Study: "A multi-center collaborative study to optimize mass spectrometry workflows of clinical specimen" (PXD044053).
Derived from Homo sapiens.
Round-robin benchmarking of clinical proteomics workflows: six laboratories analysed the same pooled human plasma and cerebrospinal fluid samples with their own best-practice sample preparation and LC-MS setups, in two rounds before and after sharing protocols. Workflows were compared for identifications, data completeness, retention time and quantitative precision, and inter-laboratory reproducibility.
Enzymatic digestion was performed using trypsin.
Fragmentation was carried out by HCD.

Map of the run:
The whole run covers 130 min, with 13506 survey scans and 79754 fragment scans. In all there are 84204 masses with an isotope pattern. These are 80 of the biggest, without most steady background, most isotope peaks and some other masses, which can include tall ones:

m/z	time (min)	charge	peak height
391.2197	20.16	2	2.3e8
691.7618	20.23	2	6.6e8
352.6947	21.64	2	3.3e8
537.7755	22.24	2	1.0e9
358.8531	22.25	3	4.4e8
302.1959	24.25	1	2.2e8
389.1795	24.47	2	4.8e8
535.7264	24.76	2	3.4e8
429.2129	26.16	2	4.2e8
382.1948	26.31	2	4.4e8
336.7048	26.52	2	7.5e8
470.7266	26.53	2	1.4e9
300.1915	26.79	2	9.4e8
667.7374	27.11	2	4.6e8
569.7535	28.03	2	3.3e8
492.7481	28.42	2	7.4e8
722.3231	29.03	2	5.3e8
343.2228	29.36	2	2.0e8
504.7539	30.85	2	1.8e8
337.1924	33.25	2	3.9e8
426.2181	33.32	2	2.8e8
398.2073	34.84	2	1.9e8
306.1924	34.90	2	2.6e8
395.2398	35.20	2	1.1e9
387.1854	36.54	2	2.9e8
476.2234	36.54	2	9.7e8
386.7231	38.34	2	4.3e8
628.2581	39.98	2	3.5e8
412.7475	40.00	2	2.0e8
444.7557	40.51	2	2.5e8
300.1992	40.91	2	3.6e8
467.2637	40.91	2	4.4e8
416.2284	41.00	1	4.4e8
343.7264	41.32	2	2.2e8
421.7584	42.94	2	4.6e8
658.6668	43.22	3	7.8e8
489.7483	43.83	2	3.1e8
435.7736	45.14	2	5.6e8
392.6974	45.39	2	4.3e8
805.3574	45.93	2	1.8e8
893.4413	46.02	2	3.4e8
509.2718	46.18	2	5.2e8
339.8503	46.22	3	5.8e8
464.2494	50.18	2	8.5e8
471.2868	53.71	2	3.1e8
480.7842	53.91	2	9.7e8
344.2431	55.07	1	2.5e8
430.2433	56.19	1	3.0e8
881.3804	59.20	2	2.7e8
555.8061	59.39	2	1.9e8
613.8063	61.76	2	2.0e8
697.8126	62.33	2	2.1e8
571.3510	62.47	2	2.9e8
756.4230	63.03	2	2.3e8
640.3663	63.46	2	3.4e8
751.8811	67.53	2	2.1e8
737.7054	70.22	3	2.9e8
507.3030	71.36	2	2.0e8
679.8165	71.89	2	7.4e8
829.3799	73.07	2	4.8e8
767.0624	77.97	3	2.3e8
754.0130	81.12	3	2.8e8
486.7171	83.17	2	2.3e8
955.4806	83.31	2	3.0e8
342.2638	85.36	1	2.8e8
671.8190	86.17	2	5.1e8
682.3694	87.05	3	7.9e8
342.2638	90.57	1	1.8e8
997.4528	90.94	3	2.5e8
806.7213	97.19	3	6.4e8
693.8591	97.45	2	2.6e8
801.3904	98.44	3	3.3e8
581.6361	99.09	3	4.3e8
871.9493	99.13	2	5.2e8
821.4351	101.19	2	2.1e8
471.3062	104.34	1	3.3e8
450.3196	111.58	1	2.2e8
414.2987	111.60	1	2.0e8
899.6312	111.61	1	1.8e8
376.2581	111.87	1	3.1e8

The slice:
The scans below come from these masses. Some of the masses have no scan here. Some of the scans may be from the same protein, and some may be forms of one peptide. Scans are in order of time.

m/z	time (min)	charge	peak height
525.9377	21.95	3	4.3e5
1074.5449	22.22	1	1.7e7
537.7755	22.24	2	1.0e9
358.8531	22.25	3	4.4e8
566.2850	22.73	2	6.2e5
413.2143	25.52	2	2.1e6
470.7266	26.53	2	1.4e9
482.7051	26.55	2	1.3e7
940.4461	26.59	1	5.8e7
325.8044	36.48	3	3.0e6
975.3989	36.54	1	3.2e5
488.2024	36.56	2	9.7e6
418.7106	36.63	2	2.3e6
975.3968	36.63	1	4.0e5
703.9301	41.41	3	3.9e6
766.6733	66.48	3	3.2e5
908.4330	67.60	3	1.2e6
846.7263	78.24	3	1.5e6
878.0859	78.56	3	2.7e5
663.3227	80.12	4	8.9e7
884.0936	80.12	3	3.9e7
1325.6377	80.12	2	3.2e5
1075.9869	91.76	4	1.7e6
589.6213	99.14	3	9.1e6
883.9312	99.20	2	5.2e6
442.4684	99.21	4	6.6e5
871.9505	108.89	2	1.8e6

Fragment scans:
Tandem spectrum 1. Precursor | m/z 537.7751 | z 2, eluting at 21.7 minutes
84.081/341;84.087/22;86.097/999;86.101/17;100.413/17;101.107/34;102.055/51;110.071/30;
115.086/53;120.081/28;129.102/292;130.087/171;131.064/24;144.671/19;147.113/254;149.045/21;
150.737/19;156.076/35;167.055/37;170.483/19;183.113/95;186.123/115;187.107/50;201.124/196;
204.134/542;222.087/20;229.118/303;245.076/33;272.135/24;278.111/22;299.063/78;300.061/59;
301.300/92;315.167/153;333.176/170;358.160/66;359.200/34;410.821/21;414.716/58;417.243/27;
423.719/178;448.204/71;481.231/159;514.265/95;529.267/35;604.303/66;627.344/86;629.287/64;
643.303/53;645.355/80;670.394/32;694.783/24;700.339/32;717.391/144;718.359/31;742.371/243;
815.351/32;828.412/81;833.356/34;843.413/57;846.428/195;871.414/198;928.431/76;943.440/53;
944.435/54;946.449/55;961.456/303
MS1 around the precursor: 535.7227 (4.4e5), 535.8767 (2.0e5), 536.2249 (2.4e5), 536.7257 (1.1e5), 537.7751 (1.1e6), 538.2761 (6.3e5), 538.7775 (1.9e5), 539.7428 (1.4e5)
Identified fragments:
mz,ion
147.11,y1+
204.13,y2+
333.18,y3+
448.20,y4+
604.30,y5+
717.39,y6+
359.20,y6++
846.43,y7+
423.72,y7++
961.46,y8+
481.23,y8++
229.12,b2+
358.16,b3+
627.34,b5+
742.37,b6+
871.41,b7+
928.43,b8+
129.10,y1-H2O+
130.09,y1-NH3+
186.12,y2-H2O+
187.11,y2-NH3+
315.17,y3-H2O+
828.41,y7-H2O+
414.72,y7-H2O++
943.44,y8-H2O+
944.44,y8-NH3+
201.12,a2+
843.41,a7+
245.08,internal DE
272.14,internal RD
514.27,internal DELR
84.08,imm K-NH3
86.10,imm L/I
101.11,imm K
102.06,imm E
Suggested sequence: LDELRDEGK
Probability: 0.99
Source protein: Albumin (ALB, P02768)

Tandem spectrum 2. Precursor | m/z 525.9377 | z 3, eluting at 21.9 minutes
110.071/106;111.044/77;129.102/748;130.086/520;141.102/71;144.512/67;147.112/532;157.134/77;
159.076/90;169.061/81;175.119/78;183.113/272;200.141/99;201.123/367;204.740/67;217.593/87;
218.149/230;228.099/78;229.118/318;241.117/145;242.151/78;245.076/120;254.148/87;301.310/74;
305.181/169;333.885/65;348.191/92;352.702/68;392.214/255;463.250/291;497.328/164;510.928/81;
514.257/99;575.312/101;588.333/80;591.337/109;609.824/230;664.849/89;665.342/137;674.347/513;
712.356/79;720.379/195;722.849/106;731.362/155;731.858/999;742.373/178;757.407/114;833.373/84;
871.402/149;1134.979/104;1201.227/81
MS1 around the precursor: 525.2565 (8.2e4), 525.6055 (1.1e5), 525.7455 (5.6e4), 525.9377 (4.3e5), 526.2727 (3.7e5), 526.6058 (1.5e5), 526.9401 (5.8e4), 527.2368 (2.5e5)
Relative to scan 1, the neutral mass is about 501.26 Da heavier. Recurring here: that scan's b2+, b6+ and y1+. Shifted by that mass, divided by the ion's charge: scan 1's y6++ to 609.82 (y11++ here), y7++ to 674.35 (y12++ here), y8++ to 731.86 (y13++ here).
Identified fragments:
mz,ion
147.11,y1+
218.15,y2+
305.18,y3+
392.21,y4+
463.25,y5+
609.82,y11++
674.35,y12++
731.86,y13++
229.12,b2+
742.37,b6+
129.10,y1-H2O+
130.09,y1-NH3+
200.14,y2-H2O+
665.34,y12-H2O++
722.85,y13-H2O++
201.12,a2+
159.08,internal AS
245.08,internal DE
514.26,internal DELR
Suggested sequence: LDELRDEGK[Carbamidomethyl]ASSAK
Probability: 0.70
Lower-ranked matches: anything else, probability 0.30
Source protein: Albumin (ALB, P02768), if the peptide is right

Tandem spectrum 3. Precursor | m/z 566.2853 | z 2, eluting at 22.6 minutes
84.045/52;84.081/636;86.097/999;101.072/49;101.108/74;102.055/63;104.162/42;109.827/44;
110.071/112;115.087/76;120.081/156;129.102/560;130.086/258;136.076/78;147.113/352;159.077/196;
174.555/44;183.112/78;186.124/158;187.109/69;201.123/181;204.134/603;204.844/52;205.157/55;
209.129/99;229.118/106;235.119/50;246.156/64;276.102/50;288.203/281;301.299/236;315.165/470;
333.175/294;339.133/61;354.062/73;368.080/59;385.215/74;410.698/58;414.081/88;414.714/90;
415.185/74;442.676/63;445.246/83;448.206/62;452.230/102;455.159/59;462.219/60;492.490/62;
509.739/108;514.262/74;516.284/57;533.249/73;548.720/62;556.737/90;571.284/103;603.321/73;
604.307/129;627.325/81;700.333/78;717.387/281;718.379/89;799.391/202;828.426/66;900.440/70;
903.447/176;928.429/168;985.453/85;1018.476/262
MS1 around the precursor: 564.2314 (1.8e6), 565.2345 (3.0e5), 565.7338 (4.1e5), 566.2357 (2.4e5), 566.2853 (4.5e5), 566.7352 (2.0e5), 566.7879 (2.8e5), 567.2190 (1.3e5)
Relative to scan 1, this peptide measures about 57.02 Da heavier. The peaks in common include that scan's b2+, y1+, y2+, y3+, y4+, y5+ and y6+. Moved by the same mass: that scan's b3+ to 415.19, b6+ to 799.39, b7+ to 928.43, b8+ to 985.45, y7+ to 903.45.
Identified fragments:
mz,ion
147.11,y1+
204.13,y2+
333.18,y3+
448.21,y4+
604.31,y5+
717.39,y6+
903.45,y7+
452.23,y7++
1018.48,y8+
509.74,y8++
229.12,b2+
415.19,b3+
799.39,b6+
928.43,b7+
985.45,b8+
129.10,y1-H2O+
130.09,y1-NH3+
186.12,y2-H2O+
187.11,y2-NH3+
315.17,y3-H2O+
201.12,a2+
900.44,a7+
385.22,internal LRD
514.26,internal LRDE
571.28,internal DE[Carbamidomethyl]LR
84.05,imm E-H2O
84.08,imm K-NH3
86.10,imm L/I
101.11,imm K
102.06,imm E
Suggested sequence: LDE[Carbamidomethyl]LRDEGK
Probability: 0.90
Source protein: Albumin (ALB, P02768)

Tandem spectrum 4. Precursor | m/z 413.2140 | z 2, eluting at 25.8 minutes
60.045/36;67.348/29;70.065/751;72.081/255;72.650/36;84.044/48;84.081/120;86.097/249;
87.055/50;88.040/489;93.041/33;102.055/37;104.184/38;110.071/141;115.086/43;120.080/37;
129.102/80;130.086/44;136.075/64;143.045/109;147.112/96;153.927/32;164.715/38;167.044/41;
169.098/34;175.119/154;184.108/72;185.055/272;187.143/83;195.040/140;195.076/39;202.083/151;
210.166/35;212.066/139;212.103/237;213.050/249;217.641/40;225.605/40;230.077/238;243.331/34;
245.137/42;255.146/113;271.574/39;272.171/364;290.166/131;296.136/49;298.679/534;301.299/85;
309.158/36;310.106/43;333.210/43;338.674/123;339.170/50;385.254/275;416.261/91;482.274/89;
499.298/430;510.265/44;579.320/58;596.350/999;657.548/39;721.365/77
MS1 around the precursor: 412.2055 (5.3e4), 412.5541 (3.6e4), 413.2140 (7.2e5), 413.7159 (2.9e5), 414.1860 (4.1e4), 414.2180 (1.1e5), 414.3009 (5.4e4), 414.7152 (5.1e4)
Identified fragments:
mz,ion
175.12,y1+
272.17,y2+
385.25,y3+
499.30,y4+
596.35,y5+
298.68,y5++
230.08,b2+
255.15,y2-NH3+
482.27,y4-NH3+
579.32,y5-NH3+
290.17,y5-NH3++
212.07,b2-H2O+
213.05,b2-NH3+
310.11,b3-NH3+
88.04,a1+
202.08,a2+
184.11,internal NP-CO
212.10,internal NP
70.07,imm P
86.10,imm L/I
87.06,imm N
Suggested sequence: DNPNLPR
Probability: 0.99
Source protein: Albumin (ALB, P02768)

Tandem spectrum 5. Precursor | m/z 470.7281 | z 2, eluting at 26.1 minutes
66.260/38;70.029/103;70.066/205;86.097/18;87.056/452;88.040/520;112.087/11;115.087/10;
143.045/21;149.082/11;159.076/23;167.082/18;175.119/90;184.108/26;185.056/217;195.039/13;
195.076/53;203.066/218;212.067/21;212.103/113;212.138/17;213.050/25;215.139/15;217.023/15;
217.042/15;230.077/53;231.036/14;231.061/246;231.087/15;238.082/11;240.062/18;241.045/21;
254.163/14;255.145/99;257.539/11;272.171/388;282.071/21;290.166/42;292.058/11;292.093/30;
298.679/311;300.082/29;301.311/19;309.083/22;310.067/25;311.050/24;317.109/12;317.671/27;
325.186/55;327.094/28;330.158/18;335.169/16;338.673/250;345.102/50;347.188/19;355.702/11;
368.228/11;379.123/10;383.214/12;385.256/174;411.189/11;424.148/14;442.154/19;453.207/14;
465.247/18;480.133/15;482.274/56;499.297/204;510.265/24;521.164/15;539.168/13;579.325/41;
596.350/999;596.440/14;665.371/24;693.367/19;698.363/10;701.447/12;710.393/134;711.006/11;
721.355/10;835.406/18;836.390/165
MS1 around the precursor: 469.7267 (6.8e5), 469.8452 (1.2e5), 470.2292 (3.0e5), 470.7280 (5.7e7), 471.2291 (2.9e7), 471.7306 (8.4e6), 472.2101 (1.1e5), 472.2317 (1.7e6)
Relative to scan 4, this peptide measures about 115.03 Da heavier. Recurring here: that scan's y1+, y2+, y3+, y4+, y5+ and y5++. Shifted by that mass: that scan's b2+ to 345.10 (b3+ here).
Identified fragments:
mz,ion
175.12,y1+
272.17,y2+
385.26,y3+
499.30,y4+
596.35,y5+
298.68,y5++
710.39,y6+
355.70,y6++
231.06,b2+
345.10,b3+
442.15,b4+
254.16,y2-H2O+
255.15,y2-NH3+
368.23,y3-NH3+
482.27,y4-NH3+
579.33,y5-NH3+
290.17,y5-NH3++
693.37,y6-NH3+
347.19,y6-NH3++
213.05,b2-H2O+
327.09,b3-H2O+
424.15,b4-H2O+
539.17,b5-NH3+
88.04,a1+
203.07,a2+
317.11,a3+
184.11,internal NP-CO
212.10,internal NP
230.08,internal DN
325.19,internal PNL
70.07,imm P
86.10,imm L/I
87.06,imm N
112.09,imm R-NH3
Suggested sequence: DDNPNLPR
Probability: 0.99
Source protein: Albumin (ALB, P02768)

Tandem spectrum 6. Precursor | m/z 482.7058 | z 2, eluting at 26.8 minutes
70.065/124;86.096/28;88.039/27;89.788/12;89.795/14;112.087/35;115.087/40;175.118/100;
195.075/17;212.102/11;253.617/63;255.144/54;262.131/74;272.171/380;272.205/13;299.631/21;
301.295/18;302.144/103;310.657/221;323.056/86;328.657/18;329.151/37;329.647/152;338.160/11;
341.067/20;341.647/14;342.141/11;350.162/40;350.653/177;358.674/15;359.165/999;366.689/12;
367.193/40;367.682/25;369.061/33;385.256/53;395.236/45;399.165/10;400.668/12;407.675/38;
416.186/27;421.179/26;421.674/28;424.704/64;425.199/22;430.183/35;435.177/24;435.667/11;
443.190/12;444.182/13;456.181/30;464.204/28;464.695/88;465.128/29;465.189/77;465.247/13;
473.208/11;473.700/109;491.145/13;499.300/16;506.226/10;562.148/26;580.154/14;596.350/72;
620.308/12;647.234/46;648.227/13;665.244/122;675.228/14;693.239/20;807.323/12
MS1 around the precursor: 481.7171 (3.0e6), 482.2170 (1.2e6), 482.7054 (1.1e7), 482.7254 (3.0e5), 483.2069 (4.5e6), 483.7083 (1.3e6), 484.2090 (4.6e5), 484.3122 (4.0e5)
Identified fragments: nothing assigned
Suggested sequence: no confident match

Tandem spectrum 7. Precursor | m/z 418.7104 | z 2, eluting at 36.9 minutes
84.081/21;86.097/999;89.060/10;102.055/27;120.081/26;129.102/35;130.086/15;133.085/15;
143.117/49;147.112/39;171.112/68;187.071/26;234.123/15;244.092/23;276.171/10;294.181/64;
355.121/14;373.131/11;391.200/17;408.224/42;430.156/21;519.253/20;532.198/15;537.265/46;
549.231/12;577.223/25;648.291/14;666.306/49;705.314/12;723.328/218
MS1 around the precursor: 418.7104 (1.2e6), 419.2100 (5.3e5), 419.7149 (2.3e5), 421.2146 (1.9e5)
Identified fragments:
mz,ion
147.11,y1+
294.18,y2+
408.22,y3+
537.27,y4+
666.31,y5+
723.33,y6+
171.11,b2+
129.10,y1-H2O+
130.09,y1-NH3+
276.17,y2-H2O+
391.20,y3-NH3+
519.25,y4-H2O+
648.29,y5-H2O+
705.31,y6-H2O+
143.12,a2+
187.07,internal GE
244.09,internal EN
373.13,internal EEN
430.16,internal GEEN
84.08,imm K-NH3
86.10,imm L/I
102.06,imm E
120.08,imm F
Suggested sequence: LGEENFK
Probability: 0.99
Source protein: Albumin (ALB, P02768)

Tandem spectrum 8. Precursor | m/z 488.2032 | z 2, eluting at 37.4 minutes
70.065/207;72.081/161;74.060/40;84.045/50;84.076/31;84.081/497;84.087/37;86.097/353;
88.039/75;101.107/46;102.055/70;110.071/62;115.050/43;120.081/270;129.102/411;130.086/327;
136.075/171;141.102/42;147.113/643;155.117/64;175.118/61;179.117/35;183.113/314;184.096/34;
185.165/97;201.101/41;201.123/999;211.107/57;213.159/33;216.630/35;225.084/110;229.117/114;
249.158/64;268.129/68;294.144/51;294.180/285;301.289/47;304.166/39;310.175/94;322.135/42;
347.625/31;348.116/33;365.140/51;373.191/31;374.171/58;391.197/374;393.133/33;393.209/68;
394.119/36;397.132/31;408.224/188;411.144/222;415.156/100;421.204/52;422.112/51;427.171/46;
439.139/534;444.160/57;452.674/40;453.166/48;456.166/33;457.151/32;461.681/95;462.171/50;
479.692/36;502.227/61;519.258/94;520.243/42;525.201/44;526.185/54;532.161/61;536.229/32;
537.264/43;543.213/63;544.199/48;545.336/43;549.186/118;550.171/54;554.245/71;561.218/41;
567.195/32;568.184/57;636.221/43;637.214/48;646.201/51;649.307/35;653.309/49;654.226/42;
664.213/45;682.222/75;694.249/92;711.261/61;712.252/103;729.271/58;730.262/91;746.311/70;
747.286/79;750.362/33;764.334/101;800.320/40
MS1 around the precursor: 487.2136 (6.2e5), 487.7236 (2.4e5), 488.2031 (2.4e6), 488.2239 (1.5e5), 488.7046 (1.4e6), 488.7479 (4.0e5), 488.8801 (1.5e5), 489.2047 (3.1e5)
Against scan 7, the neutral mass is about 138.99 Da heavier. Recurring here: scan 7's y1+, y2+, y3+ and y4+.
Identified fragments:
mz,ion
147.11,y1+
294.18,y2+
408.22,y3+
537.26,y4+
747.29,y6+
229.12,b2+
439.14,b4+
568.18,b5+
682.22,b6+
129.10,y1-H2O+
130.09,y1-NH3+
391.20,y3-NH3+
519.26,y4-H2O+
520.24,y4-NH3+
729.27,y6-H2O+
730.26,y6-NH3+
365.14,y6-H2O++
211.11,b2-H2O+
268.13,b3-H2O+
550.17,b5-H2O+
664.21,b6-H2O+
88.04,a1+
201.12,a2+
411.14,a4+
654.23,a6+
479.69,prec-NH3++
84.05,imm E-H2O
84.08,imm K-NH3
86.10,imm L/I
101.11,imm K
102.06,imm E
120.08,imm F
Suggested sequence: DLGEENFK plus an aluminium ion in place of three protons (+23.958 Da), site not determined
Probability: 0.90
Source protein: Albumin (ALB, P02768)

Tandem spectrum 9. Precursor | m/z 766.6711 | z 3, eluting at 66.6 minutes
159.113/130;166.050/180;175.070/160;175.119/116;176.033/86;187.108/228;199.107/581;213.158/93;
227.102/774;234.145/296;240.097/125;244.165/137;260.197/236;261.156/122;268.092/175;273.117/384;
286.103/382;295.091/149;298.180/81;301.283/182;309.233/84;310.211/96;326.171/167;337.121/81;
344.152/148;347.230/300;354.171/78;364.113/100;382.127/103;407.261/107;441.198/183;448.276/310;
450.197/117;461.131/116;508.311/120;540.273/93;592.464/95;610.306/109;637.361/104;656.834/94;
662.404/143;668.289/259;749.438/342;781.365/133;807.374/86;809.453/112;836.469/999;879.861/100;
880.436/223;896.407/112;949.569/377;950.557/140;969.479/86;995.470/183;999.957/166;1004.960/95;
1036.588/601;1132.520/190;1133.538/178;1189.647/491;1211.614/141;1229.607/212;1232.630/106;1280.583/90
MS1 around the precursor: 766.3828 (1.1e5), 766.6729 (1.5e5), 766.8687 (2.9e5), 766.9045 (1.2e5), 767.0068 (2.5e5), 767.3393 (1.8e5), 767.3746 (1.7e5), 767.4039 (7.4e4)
Identified fragments:
mz,ion
260.20,y2+
407.26,y3+
508.31,y4+
637.36,y5+
880.44,y7+
995.47,y8+
1132.52,y9+
879.86,y14++
227.10,b2+
326.17,b3+
441.20,b4+
540.27,b5+
199.11,a2+
298.18,a3+
Suggested sequence: PEVDVM[Oxidation]C[Carbamidomethyl]TAFHDNEETFLK
Probability: 0.99
Source protein: Albumin (ALB, P02768)

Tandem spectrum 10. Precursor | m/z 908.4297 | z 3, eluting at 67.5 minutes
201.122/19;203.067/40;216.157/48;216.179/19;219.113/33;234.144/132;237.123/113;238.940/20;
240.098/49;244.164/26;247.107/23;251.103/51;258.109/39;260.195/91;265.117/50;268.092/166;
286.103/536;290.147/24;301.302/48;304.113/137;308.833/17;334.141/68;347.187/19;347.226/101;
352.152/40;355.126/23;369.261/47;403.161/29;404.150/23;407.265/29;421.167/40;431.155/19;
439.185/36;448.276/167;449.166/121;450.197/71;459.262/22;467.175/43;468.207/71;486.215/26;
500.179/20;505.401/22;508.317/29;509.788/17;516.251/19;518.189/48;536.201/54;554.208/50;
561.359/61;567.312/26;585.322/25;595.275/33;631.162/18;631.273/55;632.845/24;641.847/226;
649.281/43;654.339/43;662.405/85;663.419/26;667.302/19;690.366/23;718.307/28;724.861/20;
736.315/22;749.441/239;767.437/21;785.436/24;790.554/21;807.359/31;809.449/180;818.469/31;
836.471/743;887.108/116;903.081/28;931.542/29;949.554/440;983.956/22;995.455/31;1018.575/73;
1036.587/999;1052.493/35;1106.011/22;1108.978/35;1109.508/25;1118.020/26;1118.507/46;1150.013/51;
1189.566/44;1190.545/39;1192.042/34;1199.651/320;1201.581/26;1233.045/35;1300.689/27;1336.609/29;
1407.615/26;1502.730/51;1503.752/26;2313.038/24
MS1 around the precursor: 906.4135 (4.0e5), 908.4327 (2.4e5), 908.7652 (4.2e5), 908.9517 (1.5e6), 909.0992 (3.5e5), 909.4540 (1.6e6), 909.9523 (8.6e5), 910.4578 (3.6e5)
Identified fragments:
mz,ion
260.20,y2+
407.27,y3+
508.32,y4+
995.46,y8+
1189.57,y9+
595.28,y9++
1336.61,y10+
369.26,b3+
809.45,b7+
1150.01,b19-H2O++
Suggested sequence: LVRPEVDVM[Oxidation]C[Carbamidomethyl]TAFH[Carbamidomethyl]DNEETFLK
Probability: 0.15
Lower-ranked matches: LVRPEVDVM[Oxidation]C[Carbamidomethyl]TAFHDNE[Carbamidomethyl]ETFLK, probability 0.10; LVRPEVDVM[Oxidation]C[Carbamidomethyl]TAFHDNEE[Carbamidomethyl]TFLK, probability 0.10; anything else, probability 0.65
Source protein: Albumin (ALB, P02768), if the peptide is right

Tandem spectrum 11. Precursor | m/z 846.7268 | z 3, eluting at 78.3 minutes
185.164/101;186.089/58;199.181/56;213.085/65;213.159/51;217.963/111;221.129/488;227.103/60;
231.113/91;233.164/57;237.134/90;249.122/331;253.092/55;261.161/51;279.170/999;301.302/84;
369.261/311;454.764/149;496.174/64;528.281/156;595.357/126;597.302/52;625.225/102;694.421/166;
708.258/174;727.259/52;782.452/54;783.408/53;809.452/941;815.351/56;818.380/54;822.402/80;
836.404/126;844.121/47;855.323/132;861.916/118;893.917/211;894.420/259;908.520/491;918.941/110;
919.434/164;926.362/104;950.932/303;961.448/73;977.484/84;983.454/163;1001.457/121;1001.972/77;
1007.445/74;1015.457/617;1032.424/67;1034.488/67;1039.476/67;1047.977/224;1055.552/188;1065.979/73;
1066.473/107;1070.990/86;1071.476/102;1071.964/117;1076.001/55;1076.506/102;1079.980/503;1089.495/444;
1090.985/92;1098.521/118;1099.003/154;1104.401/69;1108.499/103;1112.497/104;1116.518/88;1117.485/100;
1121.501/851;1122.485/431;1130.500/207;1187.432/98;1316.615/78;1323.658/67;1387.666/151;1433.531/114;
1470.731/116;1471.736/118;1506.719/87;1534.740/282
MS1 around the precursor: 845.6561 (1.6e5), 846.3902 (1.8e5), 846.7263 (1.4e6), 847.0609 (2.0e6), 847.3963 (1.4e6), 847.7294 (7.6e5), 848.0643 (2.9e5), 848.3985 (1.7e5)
Identified fragments:
mz,ion
279.17,y2+
213.16,b2+
369.26,b3+
595.36,b5+
694.42,b6+
809.45,b7+
908.52,b8+
454.76,b8++
1055.55,b9+
528.28,b9++
1387.67,b12+
1534.74,b13+
836.40,b14++
893.92,b15++
950.93,b16++
1015.46,b17++
1079.98,b18++
1130.50,b19++
261.16,y2-H2O+
1470.73,b13-CH4SO+
1071.48,b18-NH3++
1121.50,b19-H2O++
185.16,a2+
221.13,internal TF-CO
227.10,internal PE
231.11,internal TF-H2O
249.12,internal TF
253.09,internal HD
894.42,b15++ iso1
1471.74,b13-CH4SO+ iso1
Suggested sequence: LVRPEVDVM[Oxidation]C[Carbamidomethyl]TAFHDNEETFL
Probability: 0.99
Source protein: Albumin (ALB, P02768)

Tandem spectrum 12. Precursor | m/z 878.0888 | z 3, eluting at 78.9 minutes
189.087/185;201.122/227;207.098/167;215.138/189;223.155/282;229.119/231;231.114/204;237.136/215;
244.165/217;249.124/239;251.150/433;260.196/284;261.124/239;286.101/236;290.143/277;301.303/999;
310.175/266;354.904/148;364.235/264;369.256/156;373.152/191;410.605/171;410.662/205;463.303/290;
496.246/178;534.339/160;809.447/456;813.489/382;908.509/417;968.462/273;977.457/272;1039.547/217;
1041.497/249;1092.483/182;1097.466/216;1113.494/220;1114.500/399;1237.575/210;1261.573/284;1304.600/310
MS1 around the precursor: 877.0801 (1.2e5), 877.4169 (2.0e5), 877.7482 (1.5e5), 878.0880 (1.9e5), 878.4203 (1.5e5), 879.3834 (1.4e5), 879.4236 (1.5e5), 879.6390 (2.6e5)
Identified fragments:
mz,ion
260.20,y2+
977.46,y8+
1114.50,y9+
1261.57,y10+
369.26,b3+
809.45,b7+
908.51,b8+
1039.55,b9+
1113.49,b19++
310.18,y5-H2O++
1097.47,y9-NH3+
Suggested sequence: LVRPEVDVMC[Carbamidomethyl]TAFHD[Dehydrated]NEETFLK
Probability: 0.20
Lower-ranked matches: LVRPEVDVMC[Carbamidomethyl]TAFHDNEE[Dehydrated]TFLK, probability 0.05; LVRPEVDVMC[Carbamidomethyl]TAFHDNE[Dehydrated]ETFLK, probability 0.05; anything else, probability 0.70
Source protein: Albumin (ALB, P02768), if the peptide is right

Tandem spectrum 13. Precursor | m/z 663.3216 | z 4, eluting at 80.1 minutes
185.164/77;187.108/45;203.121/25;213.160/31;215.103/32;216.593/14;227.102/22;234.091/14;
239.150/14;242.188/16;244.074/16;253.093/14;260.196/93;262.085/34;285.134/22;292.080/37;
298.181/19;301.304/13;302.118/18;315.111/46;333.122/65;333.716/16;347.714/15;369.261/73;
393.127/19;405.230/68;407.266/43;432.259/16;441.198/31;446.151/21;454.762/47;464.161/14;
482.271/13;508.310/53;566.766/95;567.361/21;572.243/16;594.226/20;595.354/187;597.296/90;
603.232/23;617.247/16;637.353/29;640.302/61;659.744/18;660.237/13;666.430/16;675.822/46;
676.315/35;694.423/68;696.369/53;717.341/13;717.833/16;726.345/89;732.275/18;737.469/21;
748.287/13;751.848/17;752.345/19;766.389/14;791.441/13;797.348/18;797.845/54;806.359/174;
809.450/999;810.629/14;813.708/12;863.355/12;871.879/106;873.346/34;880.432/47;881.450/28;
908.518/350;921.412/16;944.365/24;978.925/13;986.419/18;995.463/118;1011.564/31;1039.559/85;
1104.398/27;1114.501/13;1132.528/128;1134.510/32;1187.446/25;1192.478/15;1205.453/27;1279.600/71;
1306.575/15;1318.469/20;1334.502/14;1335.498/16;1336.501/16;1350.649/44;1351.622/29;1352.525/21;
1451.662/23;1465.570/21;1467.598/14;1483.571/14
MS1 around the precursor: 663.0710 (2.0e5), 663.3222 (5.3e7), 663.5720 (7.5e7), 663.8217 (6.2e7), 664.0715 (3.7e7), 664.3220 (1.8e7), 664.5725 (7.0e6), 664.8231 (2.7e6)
Against scan 11, this peptide measures about 112.10 Da heavier. The peaks in common include scan 11's b2+, b3+, b5+, b6+, b7+, b8+ and b8++.
Identified fragments:
mz,ion
260.20,y2+
407.27,y3+
508.31,y4+
637.35,y5+
766.39,y6+
880.43,y7+
995.46,y8+
1132.53,y9+
566.77,y9++
1279.60,y10+
640.30,y10++
1350.65,y11+
675.82,y11++
1451.66,y12+
726.35,y12++
806.36,y13++
871.88,y14++
921.41,y15++
978.93,y16++
213.16,b2+
369.26,b3+
595.35,b5+
298.18,b5++
694.42,b6+
347.71,b6++
809.45,b7+
405.23,b7++
908.52,b8+
454.76,b8++
1039.56,b9+
242.19,y2-H2O+
1114.50,y9-H2O+
717.34,y12-H2O++
717.83,y12-NH3++
797.35,y13-H2O++
797.85,y13-NH3++
863.36,y14-NH3++
791.44,b7-H2O+
185.16,a2+
567.36,a5+
666.43,a6+
1011.56,a9+
187.11,internal VD-CO
215.10,internal VD
227.10,internal PE
234.09,internal C[Carbamidomethyl]T-CO
244.07,internal C[Carbamidomethyl]T-H2O
253.09,internal HD
262.09,internal C[Carbamidomethyl]T
285.13,internal FH
292.08,internal MC[Carbamidomethyl]
315.11,internal C[Carbamidomethyl]TA-H2O
333.12,internal C[Carbamidomethyl]TA
393.13,internal MC[Carbamidomethyl]T
441.20,internal PEVD
464.16,internal MC[Carbamidomethyl]TA
482.27,internal VRPE
Suggested sequence: LVRPEVDVMC[Carbamidomethyl]TAFHDNEETFLK
Probability: 0.99
Source protein: Albumin (ALB, P02768)

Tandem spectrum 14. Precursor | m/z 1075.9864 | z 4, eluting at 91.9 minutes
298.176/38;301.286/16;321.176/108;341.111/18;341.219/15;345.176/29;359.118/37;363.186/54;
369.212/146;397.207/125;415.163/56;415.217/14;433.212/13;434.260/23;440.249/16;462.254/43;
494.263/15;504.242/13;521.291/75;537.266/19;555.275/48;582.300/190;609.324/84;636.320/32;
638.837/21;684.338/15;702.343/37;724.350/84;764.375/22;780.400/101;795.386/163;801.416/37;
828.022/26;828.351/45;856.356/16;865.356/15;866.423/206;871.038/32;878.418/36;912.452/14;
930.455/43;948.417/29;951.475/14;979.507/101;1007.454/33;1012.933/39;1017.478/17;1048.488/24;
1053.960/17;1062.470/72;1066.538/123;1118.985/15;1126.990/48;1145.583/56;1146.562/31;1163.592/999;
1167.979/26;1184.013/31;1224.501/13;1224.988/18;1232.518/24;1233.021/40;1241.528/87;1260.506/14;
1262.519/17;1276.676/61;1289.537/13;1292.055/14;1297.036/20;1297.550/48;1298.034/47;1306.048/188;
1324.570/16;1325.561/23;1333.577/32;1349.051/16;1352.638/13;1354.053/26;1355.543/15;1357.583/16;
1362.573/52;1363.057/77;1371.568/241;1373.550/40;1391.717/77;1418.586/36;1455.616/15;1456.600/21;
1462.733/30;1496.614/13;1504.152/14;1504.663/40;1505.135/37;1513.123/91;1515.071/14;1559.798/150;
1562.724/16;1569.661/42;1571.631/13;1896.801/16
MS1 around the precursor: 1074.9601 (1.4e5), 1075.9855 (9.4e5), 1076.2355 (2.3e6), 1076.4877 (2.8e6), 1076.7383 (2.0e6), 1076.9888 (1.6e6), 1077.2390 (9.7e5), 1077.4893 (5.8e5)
Identified fragments:
mz,ion
363.19,y3+
462.25,y4+
609.32,y5+
724.35,y6+
795.39,y7+
866.42,y8+
979.51,y9+
1066.54,y10+
1163.59,y11+
582.30,y11++
1276.68,y12+
638.84,y12++
1391.72,y13+
1462.73,y14+
1559.80,y15+
780.40,y15++
1118.99,b18++
1298.03,b21++
1371.57,b22++
1513.12,b25++
1569.66,b26++
345.18,y3-H2O+
1145.58,y11-H2O+
1146.56,y11-NH3+
1224.50,b20-H2O++
1289.54,b21-NH3++
1363.06,b22-NH3++
298.18,internal LPS
341.11,internal END-H2O
359.12,internal END
369.21,internal PSLA
397.21,internal PADL
440.25,internal PSLAA
494.26,internal PADLP
555.28,internal PSLAAD
Suggested sequence: EC[Carbamidomethyl]C[Carbamidomethyl]EKPLLEKSHC[Carbamidomethyl]IAEVENDEM[Oxidation]PADLPSLAADFVESK, carrying an aluminium ion in place of three protons (+23.958 Da) at an undetermined site
Probability: 0.15
Lower-ranked matches: EC[Carbamidomethyl]C[Carbamidomethyl]EKP[Oxidation]LLEKSHC[Carbamidomethyl]IAEVENDEMPADLPSLAADFVESK, carrying an aluminium ion in place of three protons (+23.958 Da) at an undetermined site, probability 0.15; EC[Carbamidomethyl]C[Carbamidomethyl]EKPLLEKSH[Oxidation]C[Carbamidomethyl]IAEVENDEMPADLPSLAADFVESK + an aluminium ion in place of three protons (+23.958 Da) (site open), probability 0.05; anything else, probability 0.65
Source protein: Albumin (ALB, P02768), if the peptide is right

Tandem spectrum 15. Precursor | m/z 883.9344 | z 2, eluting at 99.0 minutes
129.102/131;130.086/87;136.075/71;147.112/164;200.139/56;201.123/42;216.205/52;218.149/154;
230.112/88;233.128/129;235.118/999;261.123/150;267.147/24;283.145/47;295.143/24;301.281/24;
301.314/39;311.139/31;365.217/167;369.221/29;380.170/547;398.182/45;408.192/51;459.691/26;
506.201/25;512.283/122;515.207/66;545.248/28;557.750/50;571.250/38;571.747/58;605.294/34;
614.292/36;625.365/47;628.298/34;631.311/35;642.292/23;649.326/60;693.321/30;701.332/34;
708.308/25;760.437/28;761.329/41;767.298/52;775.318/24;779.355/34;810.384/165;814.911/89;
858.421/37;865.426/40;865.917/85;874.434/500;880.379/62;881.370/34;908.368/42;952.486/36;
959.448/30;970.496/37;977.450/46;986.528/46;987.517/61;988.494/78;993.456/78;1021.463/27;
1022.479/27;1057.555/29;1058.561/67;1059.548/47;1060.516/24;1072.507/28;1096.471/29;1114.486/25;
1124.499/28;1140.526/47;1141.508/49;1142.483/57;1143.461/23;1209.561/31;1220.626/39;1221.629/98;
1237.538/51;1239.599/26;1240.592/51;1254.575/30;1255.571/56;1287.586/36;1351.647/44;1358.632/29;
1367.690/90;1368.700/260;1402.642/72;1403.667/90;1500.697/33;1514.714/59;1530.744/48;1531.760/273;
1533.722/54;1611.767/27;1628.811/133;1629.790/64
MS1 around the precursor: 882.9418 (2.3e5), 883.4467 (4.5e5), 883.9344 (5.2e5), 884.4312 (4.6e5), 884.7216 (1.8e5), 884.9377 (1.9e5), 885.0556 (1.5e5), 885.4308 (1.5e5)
Identified fragments:
mz,ion
147.11,y1+
218.15,y2+
365.22,y3+
512.28,y4+
625.37,y5+
988.49,y8+
1059.55,y9+
1629.79,y13+
235.12,b2+
398.18,b3+
545.25,b4+
708.31,b5+
779.36,b6+
515.21,b8++
1142.48,b9+
571.75,b9++
1255.57,b10+
628.30,b10++
1402.64,b11+
129.10,y1-H2O+
130.09,y1-NH3+
200.14,y2-H2O+
201.12,y2-NH3+
874.43,y7-NH3+
970.50,y8-H2O+
1351.65,y11-H2O+
1514.71,y12-H2O+
1611.77,y13-H2O+
380.17,b3-H2O+
761.33,b6-H2O+
506.20,b8-H2O++
1237.54,b10-H2O+
1114.49,a9+
233.13,internal PY-CO
261.12,internal PY
267.15,internal FF-CO
283.15,internal YF-CO
295.14,internal FF
311.14,internal YF
408.19,internal PYF
571.25,internal PYFY
642.29,internal PYFYA
136.08,imm Y
Suggested sequence: HPYFYAPELLFFAK with an aluminium ion in place of three protons (+23.958 Da); the site is not settled
Probability: 0.90
Source protein: Albumin (ALB, P02768)

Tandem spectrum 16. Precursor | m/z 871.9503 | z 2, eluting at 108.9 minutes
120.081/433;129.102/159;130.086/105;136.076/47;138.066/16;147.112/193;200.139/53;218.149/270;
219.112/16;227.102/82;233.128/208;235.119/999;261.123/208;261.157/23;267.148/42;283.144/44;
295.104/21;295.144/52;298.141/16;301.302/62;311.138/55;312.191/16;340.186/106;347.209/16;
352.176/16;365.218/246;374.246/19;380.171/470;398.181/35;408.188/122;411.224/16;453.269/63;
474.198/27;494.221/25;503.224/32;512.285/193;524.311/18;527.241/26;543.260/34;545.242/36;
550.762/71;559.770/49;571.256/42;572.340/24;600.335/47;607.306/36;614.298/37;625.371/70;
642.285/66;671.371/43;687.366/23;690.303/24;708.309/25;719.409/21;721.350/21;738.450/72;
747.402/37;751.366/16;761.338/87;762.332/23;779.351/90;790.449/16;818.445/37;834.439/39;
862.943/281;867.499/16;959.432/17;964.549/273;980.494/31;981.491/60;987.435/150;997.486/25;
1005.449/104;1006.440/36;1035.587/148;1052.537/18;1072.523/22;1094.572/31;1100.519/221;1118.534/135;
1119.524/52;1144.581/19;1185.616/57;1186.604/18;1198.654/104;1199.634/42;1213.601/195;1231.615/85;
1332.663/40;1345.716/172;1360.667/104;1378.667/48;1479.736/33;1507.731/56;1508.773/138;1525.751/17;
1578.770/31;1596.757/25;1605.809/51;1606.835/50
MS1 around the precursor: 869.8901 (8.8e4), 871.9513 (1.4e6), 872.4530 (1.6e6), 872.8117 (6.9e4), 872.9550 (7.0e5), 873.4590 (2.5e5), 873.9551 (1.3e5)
Compared with scan 15, the neutral mass is about 23.97 Da lighter. The peaks in common include scan 15's b4+, b5+, b6+, y1+, y2+, y3+, y4+ and y5+. Moved by the same mass, divided by the ion's charge: scan 15's b8++ to 503.22, b9+ to 1118.53, b9++ to 559.77, b10+ to 1231.62, b11+ to 1378.67.
Identified fragments:
mz,ion
147.11,y1+
218.15,y2+
365.22,y3+
512.29,y4+
625.37,y5+
738.45,y6+
867.50,y7+
964.55,y8+
1035.59,y9+
1198.65,y10+
1345.72,y11+
1508.77,y12+
1605.81,y13+
235.12,b2+
398.18,b3+
545.24,b4+
708.31,b5+
779.35,b6+
1005.45,b8+
503.22,b8++
1118.53,b9+
559.77,b9++
1231.62,b10+
1378.67,b11+
1525.75,b12+
1596.76,b13+
129.10,y1-H2O+
130.09,y1-NH3+
200.14,y2-H2O+
347.21,y3-H2O+
380.17,b3-H2O+
527.24,b4-H2O+
690.30,b5-H2O+
761.34,b6-H2O+
987.44,b8-H2O+
494.22,b8-H2O++
1100.52,b9-H2O+
550.76,b9-H2O++
1213.60,b10-H2O+
607.31,b10-H2O++
1360.67,b11-H2O+
1507.73,b12-H2O+
1578.77,b13-H2O+
862.94,prec-H2O++
219.11,internal FA
227.10,internal PE
233.13,internal PY-CO
261.12,internal PY
267.15,internal FF-CO
283.14,internal YF-CO
295.14,internal FF
298.14,internal APE
311.14,internal YF
340.19,internal PEL
408.19,internal PYF
411.22,internal APEL
453.27,internal PELL
474.20,internal YFY
571.26,internal PYFY
600.34,internal PELLF
747.40,internal PELLFF
120.08,imm F
136.08,imm Y
Suggested sequence: HPYFYAPELLFFAK
Probability: 0.99
Source protein: Albumin (ALB, P02768)

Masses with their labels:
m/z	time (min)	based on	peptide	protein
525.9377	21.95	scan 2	LDELRDEGK[Carbamidomethyl]ASSAK (uncertain)	ALB, if the peptide is right
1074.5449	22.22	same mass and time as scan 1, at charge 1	LDELRDEGK	ALB
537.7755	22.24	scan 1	LDELRDEGK	ALB
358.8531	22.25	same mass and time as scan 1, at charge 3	LDELRDEGK	ALB
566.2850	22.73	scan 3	LDE[Carbamidomethyl]LRDEGK	ALB
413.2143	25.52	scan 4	DNPNLPR	ALB
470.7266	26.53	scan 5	DDNPNLPR	ALB
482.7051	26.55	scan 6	no label	-
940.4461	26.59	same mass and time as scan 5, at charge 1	DDNPNLPR	ALB
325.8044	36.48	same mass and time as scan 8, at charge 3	DLGEENFK with an aluminium ion in place of three protons (+23.958 Da); the site is not settled	ALB
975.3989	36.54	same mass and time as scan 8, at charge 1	DLGEENFK and an aluminium ion in place of three protons (+23.958 Da), position not fixed by the fragments	ALB
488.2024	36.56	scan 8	DLGEENFK and an aluminium ion in place of three protons (+23.958 Da), position not fixed by the fragments	ALB
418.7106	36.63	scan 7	LGEENFK	ALB
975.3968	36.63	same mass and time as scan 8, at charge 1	DLGEENFK, carrying an aluminium ion in place of three protons (+23.958 Da) at an undetermined site	ALB
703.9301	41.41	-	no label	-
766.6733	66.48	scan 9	PEVDVM[Oxidation]C[Carbamidomethyl]TAFHDNEETFLK	ALB
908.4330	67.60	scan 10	LVRPEVDVM[Oxidation]C[Carbamidomethyl]TAFH[Carbamidomethyl]DNEETFLK (only a guess)	ALB, if the peptide is right
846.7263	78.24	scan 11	LVRPEVDVM[Oxidation]C[Carbamidomethyl]TAFHDNEETFL	ALB
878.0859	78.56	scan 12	LVRPEVDVMC[Carbamidomethyl]TAFHD[Dehydrated]NEETFLK (only a guess)	ALB, if the peptide is right
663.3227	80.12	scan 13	LVRPEVDVMC[Carbamidomethyl]TAFHDNEETFLK	ALB
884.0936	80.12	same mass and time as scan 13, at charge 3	LVRPEVDVMC[Carbamidomethyl]TAFHDNEETFLK	ALB
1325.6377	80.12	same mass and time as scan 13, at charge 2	LVRPEVDVMC[Carbamidomethyl]TAFHDNEETFLK	ALB
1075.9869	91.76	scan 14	EC[Carbamidomethyl]C[Carbamidomethyl]EKPLLEKSHC[Carbamidomethyl]IAEVENDEM[Oxidation]PADLPSLAADFVESK plus an aluminium ion in place of three protons (+23.958 Da), site not determined (only a guess)	ALB, if the peptide is right
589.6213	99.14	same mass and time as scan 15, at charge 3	HPYFYAPELLFFAK with an aluminium ion in place of three protons (+23.958 Da) (unlocalised)	ALB
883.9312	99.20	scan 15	HPYFYAPELLFFAK + an aluminium ion in place of three protons (+23.958 Da) (site open)	ALB
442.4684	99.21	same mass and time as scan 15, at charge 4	HPYFYAPELLFFAK with an aluminium ion in place of three protons (+23.958 Da) (unlocalised)	ALB
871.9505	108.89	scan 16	HPYFYAPELLFFAK	ALB

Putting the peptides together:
- Scans 1, 3, 4, 5, 7, 8, 9, 11, 13, 15 and 16: 9 peptides of Albumin (ALB, P02768). These scans cover residues 37-44, 131-160, 170-183 and 206-214 of its 609 residues. Scans 2, 10, 12 and 14 may belong here too.